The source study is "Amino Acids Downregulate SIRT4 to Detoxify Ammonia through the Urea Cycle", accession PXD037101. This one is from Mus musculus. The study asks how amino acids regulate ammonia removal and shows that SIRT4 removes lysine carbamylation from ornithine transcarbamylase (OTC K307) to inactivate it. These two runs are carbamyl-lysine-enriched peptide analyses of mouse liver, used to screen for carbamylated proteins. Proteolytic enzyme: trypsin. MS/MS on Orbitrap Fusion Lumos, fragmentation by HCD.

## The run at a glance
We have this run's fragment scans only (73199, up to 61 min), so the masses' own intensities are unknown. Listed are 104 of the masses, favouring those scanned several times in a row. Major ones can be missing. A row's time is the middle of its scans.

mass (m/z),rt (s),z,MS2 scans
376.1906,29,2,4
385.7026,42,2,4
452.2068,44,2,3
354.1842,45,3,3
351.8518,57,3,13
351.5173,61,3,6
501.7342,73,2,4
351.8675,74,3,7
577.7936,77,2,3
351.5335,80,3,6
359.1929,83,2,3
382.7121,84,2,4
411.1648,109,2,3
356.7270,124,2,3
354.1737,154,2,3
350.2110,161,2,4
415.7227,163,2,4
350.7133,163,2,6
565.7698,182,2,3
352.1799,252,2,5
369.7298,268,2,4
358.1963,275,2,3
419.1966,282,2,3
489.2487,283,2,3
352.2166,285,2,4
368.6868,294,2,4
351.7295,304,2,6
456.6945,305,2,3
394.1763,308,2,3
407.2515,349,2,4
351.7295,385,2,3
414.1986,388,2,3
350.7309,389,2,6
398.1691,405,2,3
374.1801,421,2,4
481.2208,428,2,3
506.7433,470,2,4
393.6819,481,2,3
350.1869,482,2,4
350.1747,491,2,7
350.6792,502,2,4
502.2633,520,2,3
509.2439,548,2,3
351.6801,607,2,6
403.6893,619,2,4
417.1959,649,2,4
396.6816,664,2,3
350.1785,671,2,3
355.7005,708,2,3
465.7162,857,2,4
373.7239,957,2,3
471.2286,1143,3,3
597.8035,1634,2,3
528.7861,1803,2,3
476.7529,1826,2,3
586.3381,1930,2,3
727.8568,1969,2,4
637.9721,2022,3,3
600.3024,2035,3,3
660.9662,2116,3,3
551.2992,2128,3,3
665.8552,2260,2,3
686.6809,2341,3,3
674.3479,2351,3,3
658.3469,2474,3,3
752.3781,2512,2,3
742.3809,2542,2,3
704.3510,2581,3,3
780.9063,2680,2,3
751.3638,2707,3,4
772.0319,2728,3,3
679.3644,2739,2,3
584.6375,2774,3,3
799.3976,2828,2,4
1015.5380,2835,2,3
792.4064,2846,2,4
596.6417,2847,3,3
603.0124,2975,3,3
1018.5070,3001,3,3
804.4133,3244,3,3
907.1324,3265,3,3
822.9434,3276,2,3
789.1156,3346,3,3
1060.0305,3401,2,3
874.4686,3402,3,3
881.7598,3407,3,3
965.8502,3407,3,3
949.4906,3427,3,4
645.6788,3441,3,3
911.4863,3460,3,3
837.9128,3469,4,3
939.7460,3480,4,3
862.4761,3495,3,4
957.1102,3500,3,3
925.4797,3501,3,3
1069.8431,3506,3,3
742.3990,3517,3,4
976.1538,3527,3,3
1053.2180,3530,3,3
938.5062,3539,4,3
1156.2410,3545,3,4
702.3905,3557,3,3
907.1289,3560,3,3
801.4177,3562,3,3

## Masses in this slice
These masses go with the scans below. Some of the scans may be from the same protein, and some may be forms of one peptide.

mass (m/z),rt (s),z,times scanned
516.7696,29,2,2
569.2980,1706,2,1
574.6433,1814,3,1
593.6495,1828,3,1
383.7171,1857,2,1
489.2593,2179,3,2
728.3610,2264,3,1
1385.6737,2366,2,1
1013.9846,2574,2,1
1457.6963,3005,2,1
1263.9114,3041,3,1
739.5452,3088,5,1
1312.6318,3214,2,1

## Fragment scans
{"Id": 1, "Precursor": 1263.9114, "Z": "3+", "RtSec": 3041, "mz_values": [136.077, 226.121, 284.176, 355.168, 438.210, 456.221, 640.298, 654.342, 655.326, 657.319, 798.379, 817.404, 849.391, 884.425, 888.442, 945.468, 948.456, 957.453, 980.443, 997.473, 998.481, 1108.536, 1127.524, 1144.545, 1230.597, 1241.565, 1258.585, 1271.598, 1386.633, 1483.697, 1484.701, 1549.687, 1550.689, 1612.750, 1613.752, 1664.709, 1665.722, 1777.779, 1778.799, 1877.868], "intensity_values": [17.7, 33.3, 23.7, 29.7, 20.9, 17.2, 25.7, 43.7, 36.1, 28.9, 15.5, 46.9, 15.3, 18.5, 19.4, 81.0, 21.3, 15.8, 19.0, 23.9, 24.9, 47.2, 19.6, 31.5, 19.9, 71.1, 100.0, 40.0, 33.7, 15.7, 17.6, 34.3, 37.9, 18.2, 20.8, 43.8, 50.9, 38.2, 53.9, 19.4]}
Annotated peaks: y(2)+ +HK = 284.176; y(6)+ = 654.342; y(7)+ +Y = 817.404; y(8)+ +A = 888.442; y(9)+ +G = 945.468; y(10)+ +Y = 1108.536; y(11)+ +Y = 1271.598; y(12)+ +D = 1386.633; y(13)+ +Y = 1549.687; y(14)+ +D = 1664.709; y(15)+ +L = 1777.779; b(5)+ = 657.319; b(8)+ +PGW = 997.473; b(9)+ +F = 1144.545; b(10)+ +N = 1258.585; b(12)+ +PQ = 1483.697; b(13)+ +E = 1612.750; b(5)-NH3+ = 640.298; b(8)-NH3+ = 980.443; b(9)-NH3+ = 1127.524; b(10)-NH3+ = 1241.565; b(13)-NH3++ = 798.379; b(15)-NH3++ = 884.425; a(10)+ = 1230.597; internal PQ = 226.121; internal PQE = 355.168; imm Y = 136.077; b(8)+ 13C = 998.481; b(12)+ 13C = 1484.701; y(13)+ 13C = 1550.689; b(13)+ 13C = 1613.752; y(14)+ 13C = 1665.722
First choice: QGWERPGWFNPQETAQVLDYDYYGAYGNQAHK isolated at M+1
Reliability: very strong
From: Sarcosine dehydrogenase, mitochondrial (Sardh, Q99LB7)

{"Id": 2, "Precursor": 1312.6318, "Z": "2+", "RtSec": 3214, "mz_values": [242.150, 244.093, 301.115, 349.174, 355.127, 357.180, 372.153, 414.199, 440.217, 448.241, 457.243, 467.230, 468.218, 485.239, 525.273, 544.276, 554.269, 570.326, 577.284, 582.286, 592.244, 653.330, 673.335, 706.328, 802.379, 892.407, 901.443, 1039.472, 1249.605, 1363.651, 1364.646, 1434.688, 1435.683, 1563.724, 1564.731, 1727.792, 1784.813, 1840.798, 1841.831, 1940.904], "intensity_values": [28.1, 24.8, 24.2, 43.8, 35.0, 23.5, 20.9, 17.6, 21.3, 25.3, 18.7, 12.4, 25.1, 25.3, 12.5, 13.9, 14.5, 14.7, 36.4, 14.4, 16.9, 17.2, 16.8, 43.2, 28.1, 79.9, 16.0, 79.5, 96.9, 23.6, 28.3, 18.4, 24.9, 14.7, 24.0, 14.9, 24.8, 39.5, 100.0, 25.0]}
Annotated peaks: y(3)+ +SDK = 349.174; y(4)+ +V = 448.241; y(5)+ +E = 577.284; y(6)+ +E = 706.328; y(7)+ +W = 892.407; y(8)+ +F = 1039.472; y(10)+ +PI = 1249.605; y(11)+ +N = 1363.651; y(12)+ +A = 1434.688; y(13)+ +E = 1563.724; b(2)+ +LQ = 242.150; b(4)+ +GD = 414.199; b(5)+ +A = 485.239; b(5)-H2O+ = 467.230; b(5)-NH3+ = 468.218; a(5)+ = 457.243; internal GDA = 244.093; internal QGD = 301.115; internal GDAL = 357.180; internal QGDA = 372.153; internal FWEE = 592.244; internal PIFWE = 673.335; internal PIFWEE = 802.379; y(11)+ 13C = 1364.646; y(12)+ 13C = 1435.683; y(13)+ 13C = 1564.731
First choice: LQGDALSVGGYEANPIFWEEVSDK
Reliability: very strong
From: Sarcosine dehydrogenase, mitochondrial (Sardh, Q99LB7)

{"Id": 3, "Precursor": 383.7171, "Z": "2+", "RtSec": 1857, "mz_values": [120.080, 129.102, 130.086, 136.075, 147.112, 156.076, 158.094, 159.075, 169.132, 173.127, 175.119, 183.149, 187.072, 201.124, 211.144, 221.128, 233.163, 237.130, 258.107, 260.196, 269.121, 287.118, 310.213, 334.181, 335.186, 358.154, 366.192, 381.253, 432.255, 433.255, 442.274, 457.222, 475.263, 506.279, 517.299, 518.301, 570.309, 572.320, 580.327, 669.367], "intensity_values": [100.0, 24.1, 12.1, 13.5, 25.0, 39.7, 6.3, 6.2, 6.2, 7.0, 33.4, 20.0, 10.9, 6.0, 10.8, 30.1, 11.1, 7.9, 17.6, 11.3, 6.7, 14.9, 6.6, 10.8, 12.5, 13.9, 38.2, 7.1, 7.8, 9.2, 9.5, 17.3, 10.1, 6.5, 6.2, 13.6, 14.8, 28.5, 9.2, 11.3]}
Annotated peaks: y(1)+ +H = 156.076; y(2)+ +M = 287.118; y(3)+ +A = 358.154; y(4)+ +V = 457.222; y(5)+ +L = 570.309; y(6)++ +P = 334.181; b(3)+ +VPL = 310.213; a(2)+ = 169.132
First choice: VPLVAMH
Reliability: very strong
From: Sarcosine dehydrogenase, mitochondrial (Sardh, Q99LB7)

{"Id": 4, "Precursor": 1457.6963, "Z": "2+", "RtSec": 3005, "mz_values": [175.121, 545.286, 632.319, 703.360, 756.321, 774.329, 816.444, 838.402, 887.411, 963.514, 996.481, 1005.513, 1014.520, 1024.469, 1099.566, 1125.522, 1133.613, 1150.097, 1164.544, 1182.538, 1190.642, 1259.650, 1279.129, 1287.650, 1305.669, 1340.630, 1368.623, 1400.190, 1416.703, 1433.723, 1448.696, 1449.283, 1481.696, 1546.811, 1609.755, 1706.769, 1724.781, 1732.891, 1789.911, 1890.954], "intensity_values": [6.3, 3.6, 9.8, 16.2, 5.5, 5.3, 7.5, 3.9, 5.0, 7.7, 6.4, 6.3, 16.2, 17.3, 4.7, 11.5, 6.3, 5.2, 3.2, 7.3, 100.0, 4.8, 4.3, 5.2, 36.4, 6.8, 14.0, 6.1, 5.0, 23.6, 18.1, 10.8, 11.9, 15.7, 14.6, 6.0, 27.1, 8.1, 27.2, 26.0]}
Annotated peaks: y(1)+ +R = 175.121; y(4)+ +NQQ = 545.286; y(5)+ +S = 632.319; y(6)+ +A = 703.360; y(7)+ +I = 816.444; y(8)+ +F = 963.514; y(10)+ +GL = 1133.613; y(11)+ +G = 1190.642; y(12)+ +N(+0.98) = 1305.669; y(13)+ +Q = 1433.723; y(14)+ +I = 1546.811; y(15)+ +W = 1732.891; y(16)+ +G = 1789.911; y(17)+ +T = 1890.954; y(18)++ +H = 1014.520; y(20)++ +GL = 1099.566; y(21)++ +T = 1150.097; y(23)++ +EE = 1279.129; y(25)++ +LE = 1400.190; b(7)+ = 774.329; b(8)+ +L = 887.411; b(9)+ +H = 1024.469; b(10)+ +T = 1125.522; b(11)+ +G = 1182.538; b(12)+ +W = 1368.623; b(13)+ +I = 1481.696; b(14)+ +Q = 1609.755; b(15)+ +N(+0.98) = 1724.781; y(12)-H2O+ = 1287.650; y(13)-NH3+ = 1416.703; y(18)-H2O++ = 1005.513; b(7)-H2O+ = 756.321; b(11)-H2O+ = 1164.544; b(15)-H2O+ = 1706.769; a(12)+ = 1340.630; p-H2O++ = 1448.696
First choice: DLEEETGLHTGWIQN(+0.98)GGLFIASNQQR
Reliability: very strong
From: Sarcosine dehydrogenase, mitochondrial (Sardh, Q99LB7)

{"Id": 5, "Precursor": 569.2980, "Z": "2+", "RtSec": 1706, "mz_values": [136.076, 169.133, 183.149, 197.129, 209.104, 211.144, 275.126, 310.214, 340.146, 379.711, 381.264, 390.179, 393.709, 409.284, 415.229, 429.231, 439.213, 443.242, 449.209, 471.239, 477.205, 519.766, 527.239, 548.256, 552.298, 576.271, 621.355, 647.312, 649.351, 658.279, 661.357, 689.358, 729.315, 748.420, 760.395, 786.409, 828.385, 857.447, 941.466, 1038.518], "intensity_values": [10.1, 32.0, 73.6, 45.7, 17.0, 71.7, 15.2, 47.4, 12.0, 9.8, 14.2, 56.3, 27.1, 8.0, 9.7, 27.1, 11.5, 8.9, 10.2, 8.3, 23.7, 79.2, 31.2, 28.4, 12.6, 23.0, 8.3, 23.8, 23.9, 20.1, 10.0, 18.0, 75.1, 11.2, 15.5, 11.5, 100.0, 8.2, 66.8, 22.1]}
Relative to scan 3, this peptide measures about 371.16 Da heavier. Recurring here: scan 3's b(3)+. Moved by the same mass: that scan's y(1)+ to 527.239 (y(4)+ here), y(2)+ to 658.279 (y(5)+ here), y(3)+ to 729.315 (y(6)+ here), y(4)+ to 828.385 (y(7)+ here), y(5)+ to 941.466 (y(8)+ here).
Annotated peaks: y(3)+ +HAY = 390.179; y(4)+ +H = 527.239; y(5)+ +M = 658.279; y(6)+ +A = 729.315; y(7)+ +V = 828.385; y(8)+ +L = 941.466; y(8)++ = 471.239; y(9)+ +P = 1038.518; y(9)++ = 519.766; b(2)+ +VP = 197.129; b(3)+ +L = 310.214; b(4)+ +V = 409.284; b(7)+ +AMH = 748.420; b(8)++ +H = 443.242; a(2)+ = 169.133; internal PL-CO = 183.149; internal HA = 209.104; internal PL = 211.144; internal HH = 275.126; internal AMH = 340.146; internal VAMH = 439.213; internal AMHH = 477.205; internal PLVAMH = 649.351; imm Y = 136.076
First choice: VPLVAMHHAY
Reliability: very strong
From: Sarcosine dehydrogenase, mitochondrial (Sardh, Q99LB7)

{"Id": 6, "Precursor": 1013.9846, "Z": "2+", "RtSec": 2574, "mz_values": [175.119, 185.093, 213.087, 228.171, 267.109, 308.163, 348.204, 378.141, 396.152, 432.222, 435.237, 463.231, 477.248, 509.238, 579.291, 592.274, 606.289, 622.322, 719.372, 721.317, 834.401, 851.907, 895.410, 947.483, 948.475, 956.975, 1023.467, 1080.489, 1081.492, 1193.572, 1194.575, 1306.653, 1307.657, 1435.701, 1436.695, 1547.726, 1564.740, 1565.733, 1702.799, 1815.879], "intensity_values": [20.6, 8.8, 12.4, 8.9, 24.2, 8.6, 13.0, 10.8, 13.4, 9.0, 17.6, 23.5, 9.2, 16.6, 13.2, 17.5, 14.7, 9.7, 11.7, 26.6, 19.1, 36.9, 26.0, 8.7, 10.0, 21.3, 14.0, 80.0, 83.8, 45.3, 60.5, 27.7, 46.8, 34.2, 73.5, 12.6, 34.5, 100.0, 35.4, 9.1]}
Annotated peaks: y(1)+ +R = 175.119; y(3)+ +QE = 432.222; y(4)+ +F = 579.291; y(7)+ +GC(+57.02)V = 895.410; y(8)+ +Q = 1023.467; y(9)+ +G = 1080.489; y(10)+ +L = 1193.572; y(11)+ +L = 1306.653; y(12)+ +E = 1435.701; y(13)+ +E = 1564.740; b(2)+ +DP = 213.087; b(4)+ +LH = 463.231; b(5)+ +E = 592.274; b(6)+ +E = 721.317; b(7)+ +L = 834.401; b(8)+ +L = 947.483; y(13)-NH3+ = 1547.726; b(3)-H2O+ = 308.163; a(2)+ = 185.093; a(4)+ = 435.237; internal HE = 267.109; internal PLH = 348.204; internal HEE-H2O = 378.141; internal HEE = 396.152; internal PLHE = 477.248; internal LHEE = 509.238; internal PLHEE = 606.289; internal PLHEEL = 719.372; y(9)+ 13C = 1081.492; y(10)+ 13C = 1194.575
First choice: DPLHEELLGQGC(+57.02)VFQER
Reliability: very strong
From: Sarcosine dehydrogenase, mitochondrial (Sardh, Q99LB7)

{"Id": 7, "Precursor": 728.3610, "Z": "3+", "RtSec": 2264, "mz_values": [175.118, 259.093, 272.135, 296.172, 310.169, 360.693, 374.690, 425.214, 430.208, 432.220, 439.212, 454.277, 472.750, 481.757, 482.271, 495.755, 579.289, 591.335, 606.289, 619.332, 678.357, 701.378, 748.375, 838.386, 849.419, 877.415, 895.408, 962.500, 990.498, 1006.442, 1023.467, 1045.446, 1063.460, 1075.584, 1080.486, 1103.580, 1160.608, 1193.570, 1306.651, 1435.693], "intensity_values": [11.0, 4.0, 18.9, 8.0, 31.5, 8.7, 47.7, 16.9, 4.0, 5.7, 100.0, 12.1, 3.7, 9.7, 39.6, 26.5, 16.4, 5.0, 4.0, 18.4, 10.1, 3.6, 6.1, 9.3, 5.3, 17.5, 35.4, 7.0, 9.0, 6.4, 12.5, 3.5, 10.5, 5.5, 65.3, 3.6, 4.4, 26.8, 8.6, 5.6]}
Compared with scan 6, the neutral mass is about 156.11 Da heavier. Shared peaks include that scan's y(3)+, y(4)+, y(7)+, y(8)+, y(9)+, y(10)+, y(11)+ and y(12)+. Moved by the same mass: that scan's b(4)+ to 619.332 (b(5)+ here), b(5)+ to 748.375 (b(6)+ here), b(6)+ to 877.415 (b(7)+ here), b(7)+ to 990.498 (b(8)+ here), b(8)+ to 1103.580 (b(9)+ here).
Annotated peaks: y(1)+ +R = 175.118; y(3)+ +QE = 432.220; y(4)+ +F = 579.289; y(5)+ +V = 678.357; y(6)+ +C(+57.02) = 838.386; y(7)+ +G = 895.408; y(8)+ +Q = 1023.467; y(9)+ +G = 1080.486; y(10)+ +L = 1193.570; y(11)+ +L = 1306.651; y(12)+ +E = 1435.693; b(2)+ +RD = 272.135; b(4)+ +PL = 482.271; b(5)+ +H = 619.332; b(5)++ = 310.169; b(6)+ +E = 748.375; b(6)++ = 374.690; b(7)+ +E = 877.415; b(7)++ = 439.212; b(8)+ +L = 990.498; b(8)++ = 495.755; b(9)+ +L = 1103.580; b(10)+ +G = 1160.608; y(8)-NH3+ = 1006.442; y(9)-NH3+ = 1063.460; b(7)-H2O++ = 430.208; a(4)+ = 454.277; a(5)+ = 591.335; a(7)+ = 849.419; a(8)+ = 962.500; a(9)+ = 1075.584; internal EE = 259.093; internal PLHEE = 606.289
First choice: RDPLHEELLGQGC(+57.02)VFQER
Reliability: very strong
From: Sarcosine dehydrogenase, mitochondrial (Sardh, Q99LB7)

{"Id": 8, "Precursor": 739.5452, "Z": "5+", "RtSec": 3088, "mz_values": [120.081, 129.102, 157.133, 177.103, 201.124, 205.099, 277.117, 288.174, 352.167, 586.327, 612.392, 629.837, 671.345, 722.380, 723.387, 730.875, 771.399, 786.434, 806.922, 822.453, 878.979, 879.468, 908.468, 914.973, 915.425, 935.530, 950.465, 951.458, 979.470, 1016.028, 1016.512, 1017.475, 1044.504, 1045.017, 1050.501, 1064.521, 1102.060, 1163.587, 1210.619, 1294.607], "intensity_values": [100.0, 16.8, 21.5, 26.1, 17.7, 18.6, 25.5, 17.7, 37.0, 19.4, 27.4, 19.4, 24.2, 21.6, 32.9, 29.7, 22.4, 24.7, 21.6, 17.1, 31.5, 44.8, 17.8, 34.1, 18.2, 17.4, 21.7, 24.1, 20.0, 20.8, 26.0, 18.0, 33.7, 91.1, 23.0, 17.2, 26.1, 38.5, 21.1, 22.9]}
Annotated peaks: y(5)+ = 586.327; y(6)+ +H = 723.387; y(7)+ +V = 822.453; y(8)+ +I = 935.530; y(10)++ +HW = 629.837; y(13)++ +ELA = 786.434; y(15)++ +GQ = 878.979; y(19)++ = 1044.504; b(2)+ +GF = 205.099; b(3)+ +F = 352.167; y(1)-H2O+ = 129.102; y(16)-NH3++ = 950.465; a(2)+ = 177.103; imm F = 120.081
First choice: GFFLGC(+57.02)GFNSAGMM(+15.99)LGGGC(+57.02)GQELAHWIVHGRPEK
Reliability: weak
Other contenders: GFFLGC(+57.02)GFNSAGM(+15.99)MLGGGC(+57.02)GQELAHWIVHGRPEK - weak
The fragments leave the site open.
From: Sarcosine dehydrogenase, mitochondrial (Sardh, Q99LB7)

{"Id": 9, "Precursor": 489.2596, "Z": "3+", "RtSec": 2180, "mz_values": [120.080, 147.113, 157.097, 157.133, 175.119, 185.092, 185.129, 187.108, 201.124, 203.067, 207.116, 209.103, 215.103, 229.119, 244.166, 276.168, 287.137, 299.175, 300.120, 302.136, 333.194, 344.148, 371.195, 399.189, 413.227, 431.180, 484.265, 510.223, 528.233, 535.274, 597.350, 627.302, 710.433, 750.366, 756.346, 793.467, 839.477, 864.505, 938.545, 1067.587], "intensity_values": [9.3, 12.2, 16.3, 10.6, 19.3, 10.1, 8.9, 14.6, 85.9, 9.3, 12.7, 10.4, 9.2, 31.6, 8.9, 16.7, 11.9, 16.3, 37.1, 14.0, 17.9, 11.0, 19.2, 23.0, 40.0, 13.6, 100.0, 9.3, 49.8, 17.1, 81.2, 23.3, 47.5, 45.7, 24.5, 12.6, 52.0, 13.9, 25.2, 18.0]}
Annotated peaks: y(1)+ +R = 175.119; y(2)+ +T = 276.168; y(3)+ +H = 413.227; y(3)++ = 207.116; y(4)+ +A = 484.265; y(5)+ +L = 597.350; y(5)++ = 299.175; y(6)+ +L = 710.433; y(7)+ +E = 839.477; y(8)+ +V = 938.545; y(9)+ +E = 1067.587; b(2)+ +PS = 185.092; b(3)+ +D = 300.120; b(4)+ +V = 399.189; b(5)+ +E = 528.233; b(6)+ +V = 627.302; b(7)+ +E = 756.346; b(5)-H2O+ = 510.223; a(2)+ = 157.097; a(4)+ = 371.195; internal LA-CO = 157.133; internal LA = 185.129; internal DV-CO = 187.108; internal VE-CO = 201.124; internal SD = 203.067; internal AH = 209.103; internal DV = 215.103; internal VE = 229.119; internal SDV = 302.136; internal DVE = 344.148; internal SDVE = 431.180
First choice: PSDVEVELLAHTR
Reliability: very strong
From: Sarcosine dehydrogenase, mitochondrial (Sardh, Q99LB7)

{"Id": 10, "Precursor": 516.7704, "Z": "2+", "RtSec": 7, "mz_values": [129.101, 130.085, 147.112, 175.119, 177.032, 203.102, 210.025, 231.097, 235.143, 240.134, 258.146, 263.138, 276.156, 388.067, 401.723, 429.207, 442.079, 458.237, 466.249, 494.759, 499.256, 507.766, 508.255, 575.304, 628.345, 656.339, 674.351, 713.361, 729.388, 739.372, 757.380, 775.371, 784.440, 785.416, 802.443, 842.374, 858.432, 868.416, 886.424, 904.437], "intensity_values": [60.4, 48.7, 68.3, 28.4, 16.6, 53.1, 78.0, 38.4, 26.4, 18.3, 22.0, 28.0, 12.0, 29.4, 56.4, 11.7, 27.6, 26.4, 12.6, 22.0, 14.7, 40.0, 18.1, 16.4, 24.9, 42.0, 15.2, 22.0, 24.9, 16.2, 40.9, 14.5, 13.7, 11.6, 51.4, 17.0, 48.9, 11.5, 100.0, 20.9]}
Annotated peaks: y(1)+ +K = 147.112; y(2)+ +E = 276.156; y(5)+ +PTT = 575.304; y(7)+ +AR = 802.443; y(7)++ = 401.723; y(8)++ +E = 466.249; b(2)+ +TE = 231.097; b(4)+ +AR = 458.237; b(6)+ +PT = 656.339; b(7)+ +T = 757.380; b(8)+ +E = 886.424; y(1)-H2O+ = 129.101; y(1)-NH3+ = 130.085; y(2)-H2O+ = 258.146; y(7)-H2O+ = 784.440; y(7)-NH3+ = 785.416; b(7)-H2O+ = 739.372; b(8)-H2O+ = 868.416; a(2)+ = 203.102; a(6)+ = 628.345; a(7)+ = 729.388; a(8)+ = 858.432; p-H2O++ = 507.766; p-NH3++ = 508.255
First choice: TEARPTTEK
Reliability: very strong
From: Sarcosine dehydrogenase, mitochondrial (Sardh, Q99LB7)

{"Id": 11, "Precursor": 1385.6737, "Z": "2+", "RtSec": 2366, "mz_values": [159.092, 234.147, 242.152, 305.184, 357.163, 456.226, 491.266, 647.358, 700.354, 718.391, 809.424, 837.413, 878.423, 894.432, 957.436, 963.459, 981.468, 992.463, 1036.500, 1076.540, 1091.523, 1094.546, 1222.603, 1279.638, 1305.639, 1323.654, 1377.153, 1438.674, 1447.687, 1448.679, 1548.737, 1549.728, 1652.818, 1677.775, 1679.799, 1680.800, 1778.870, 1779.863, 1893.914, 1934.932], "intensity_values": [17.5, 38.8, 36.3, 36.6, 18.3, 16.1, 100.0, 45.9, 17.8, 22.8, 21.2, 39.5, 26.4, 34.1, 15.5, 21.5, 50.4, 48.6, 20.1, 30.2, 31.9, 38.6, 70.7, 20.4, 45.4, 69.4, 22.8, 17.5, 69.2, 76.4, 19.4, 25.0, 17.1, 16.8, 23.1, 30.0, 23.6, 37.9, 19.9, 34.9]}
Annotated peaks: y(2)+ +SK = 234.147; y(3)+ +A = 305.184; y(4)+ +W = 491.266; y(6)+ +GV = 647.358; y(7)+ +A = 718.391; y(8)+ +C(+57.02) = 878.423; y(9)+ +N = 992.463; y(10)+ +V = 1091.523; y(13)+ +PC(+57.02)V = 1447.687; y(14)+ +T = 1548.737; b(3)+ +VAA = 242.152; b(7)+ = 700.354; b(8)+ +H = 837.413; b(9)+ +G = 894.432; b(10)+ +S = 981.468; b(11)+ +I = 1094.546; b(12)+ +Q = 1222.603; b(13)+ +T = 1323.654; b(16)+ +PC(+57.02)V = 1679.799; b(17)+ +V = 1778.870; b(10)-H2O+ = 963.459; b(11)-H2O+ = 1076.540; b(13)-H2O+ = 1305.639; a(8)+ = 809.424; p-NH3++ = 1377.153; internal PC(+57.02)V = 357.163; internal PC(+57.02)VV = 456.226; imm W = 159.092; y(13)+ 13C = 1448.679; y(14)+ 13C = 1549.728; b(16)+ 13C = 1680.800; b(17)+ 13C = 1779.863
First choice: VAAVETEHGSIQTPC(+57.02)VVNC(+57.02)AGVWASK
Reliability: very strong
From: Sarcosine dehydrogenase, mitochondrial (Sardh, Q99LB7)

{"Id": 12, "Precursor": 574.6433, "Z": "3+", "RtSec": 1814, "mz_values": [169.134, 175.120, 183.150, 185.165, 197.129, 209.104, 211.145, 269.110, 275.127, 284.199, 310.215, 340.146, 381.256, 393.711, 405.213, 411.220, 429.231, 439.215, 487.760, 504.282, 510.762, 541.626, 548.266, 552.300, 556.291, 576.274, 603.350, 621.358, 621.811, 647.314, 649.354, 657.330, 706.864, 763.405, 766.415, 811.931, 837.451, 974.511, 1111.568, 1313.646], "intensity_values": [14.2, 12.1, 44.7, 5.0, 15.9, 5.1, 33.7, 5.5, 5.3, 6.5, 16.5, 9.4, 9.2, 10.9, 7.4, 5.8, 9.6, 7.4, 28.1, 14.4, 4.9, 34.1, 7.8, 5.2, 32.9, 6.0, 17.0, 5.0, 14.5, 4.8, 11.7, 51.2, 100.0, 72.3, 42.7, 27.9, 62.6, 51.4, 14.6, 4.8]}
Against scan 5, this peptide measures about 584.33 Da heavier. Recurring here: that scan's b(2)+ and b(3)+. Moved by the same mass, divided by the ion's charge: scan 5's y(3)+ to 974.511 (y(8)+ here), y(4)+ to 1111.568 (y(9)+ here), y(6)+ to 1313.646 (y(11)+ here), y(8)++ to 763.405 (y(13)++ here), y(9)++ to 811.931 (y(14)++ here).
Annotated peaks: y(1)+ +R = 175.120; y(3)+ +TE = 405.213; y(4)+ +V = 504.282; y(5)+ +V = 603.350; y(6)+ +Y = 766.415; y(7)+ +A = 837.451; y(8)+ +H = 974.511; y(8)++ = 487.760; y(9)+ +H = 1111.568; y(9)++ = 556.291; y(10)++ +M = 621.811; y(11)+ +A = 1313.646; y(11)++ = 657.330; y(12)++ +V = 706.864; y(13)++ +L = 763.405; y(14)++ +P = 811.931; y(14)+++ = 541.626; b(2)+ +VP = 197.129; b(3)+ +L = 310.215; a(2)+ = 169.134; internal PL-CO = 183.150; internal HA = 209.104; internal PL = 211.145; internal MH = 269.110; internal HH = 275.127; internal LVA = 284.199; internal AMH = 340.146; internal VAMH = 439.215; internal PLVAMH = 649.354
First choice: VPLVAMHHAYVVTER
Reliability: very strong
From: Sarcosine dehydrogenase, mitochondrial (Sardh, Q99LB7)

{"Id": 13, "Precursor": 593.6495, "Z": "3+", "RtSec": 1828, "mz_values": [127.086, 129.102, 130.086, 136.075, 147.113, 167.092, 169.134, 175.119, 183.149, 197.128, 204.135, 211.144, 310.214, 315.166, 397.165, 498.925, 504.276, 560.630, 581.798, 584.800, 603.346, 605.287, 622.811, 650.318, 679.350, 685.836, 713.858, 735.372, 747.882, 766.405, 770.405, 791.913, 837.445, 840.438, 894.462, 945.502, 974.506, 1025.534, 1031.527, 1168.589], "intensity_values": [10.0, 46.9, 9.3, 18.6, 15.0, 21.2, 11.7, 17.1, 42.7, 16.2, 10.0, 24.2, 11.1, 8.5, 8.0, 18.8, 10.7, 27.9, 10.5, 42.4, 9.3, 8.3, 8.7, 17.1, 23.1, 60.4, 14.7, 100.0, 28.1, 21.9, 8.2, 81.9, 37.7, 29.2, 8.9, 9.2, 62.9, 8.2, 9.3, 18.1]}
Relative to scan 12, this peptide measures about 57.02 Da heavier. The peaks in common include that scan's b(2)+, b(3)+, y(1)+, y(4)+, y(5)+, y(6)+, y(7)+ and y(8)+. Moved by the same mass, divided by the ion's charge: that scan's y(9)+ to 1168.589, y(9)++ to 584.800, y(10)++ to 650.318, y(11)++ to 685.836, y(12)++ to 735.372.
Annotated peaks: y(1)+ +R = 175.119; y(4)+ +VTE = 504.276; y(5)+ +V = 603.346; y(6)+ +Y = 766.405; y(7)+ +A = 837.445; y(8)+ +H = 974.506; y(9)+ +H(+57.02) = 1168.589; y(9)++ = 584.800; y(10)++ +M = 650.318; y(11)++ +A = 685.836; y(12)++ +V = 735.372; y(13)++ +L = 791.913; y(14)++ +P = 840.438; y(14)+++ = 560.630; b(2)+ +VP = 197.128; b(3)+ +L = 310.214; a(2)+ = 169.134; internal PL-CO = 183.149; internal PL = 211.144; internal AMH(+57.02) = 397.165; imm Y = 136.075
First choice: VPLVAMH(+57.02)HAYVVTER
Reliability: weak
Other contenders: VPLVAMHH(+57.02)AYVVTER - very weak
The fragments leave the site open.
From: Sarcosine dehydrogenase, mitochondrial (Sardh, Q99LB7), if the peptide is right

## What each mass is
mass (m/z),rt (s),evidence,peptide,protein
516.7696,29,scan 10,TEARPTTEK,Sardh
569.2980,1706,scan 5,VPLVAMHHAY,Sardh
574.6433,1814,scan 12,VPLVAMHHAYVVTER,Sardh
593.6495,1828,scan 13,VPLVAMH(+57.02)HAYVVTER (uncertain),"Sardh, if the peptide is right"
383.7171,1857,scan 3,VPLVAMH,Sardh
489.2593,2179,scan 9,PSDVEVELLAHTR,Sardh
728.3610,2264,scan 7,RDPLHEELLGQGC(+57.02)VFQER,Sardh
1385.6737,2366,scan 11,VAAVETEHGSIQTPC(+57.02)VVNC(+57.02)AGVWASK,Sardh
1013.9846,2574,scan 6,DPLHEELLGQGC(+57.02)VFQER,Sardh
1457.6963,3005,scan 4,DLEEETGLHTGWIQN(+0.98)GGLFIASNQQR,Sardh
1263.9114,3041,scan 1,QGWERPGWFNPQETAQVLDYDYYGAYGNQAHK isolated at M+1,Sardh
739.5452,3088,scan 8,GFFLGC(+57.02)GFNSAGMM(+15.99)LGGGC(+57.02)GQELAHWIVHGRPEK (site uncertain),Sardh
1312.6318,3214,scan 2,LQGDALSVGGYEANPIFWEEVSDK,Sardh

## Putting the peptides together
- Scans 1, 2, 3, 4, 5, 6, 7, 8, 9, 10, 11 and 12: 12 peptides of Sarcosine dehydrogenase, mitochondrial (Sardh, Q99LB7). These scans cover residues 30-38, 119-131, 137-162, 253-278, 287-301, 322-345, 403-436 and 486-535 of its 919 residues. Scan 13 may belong here too.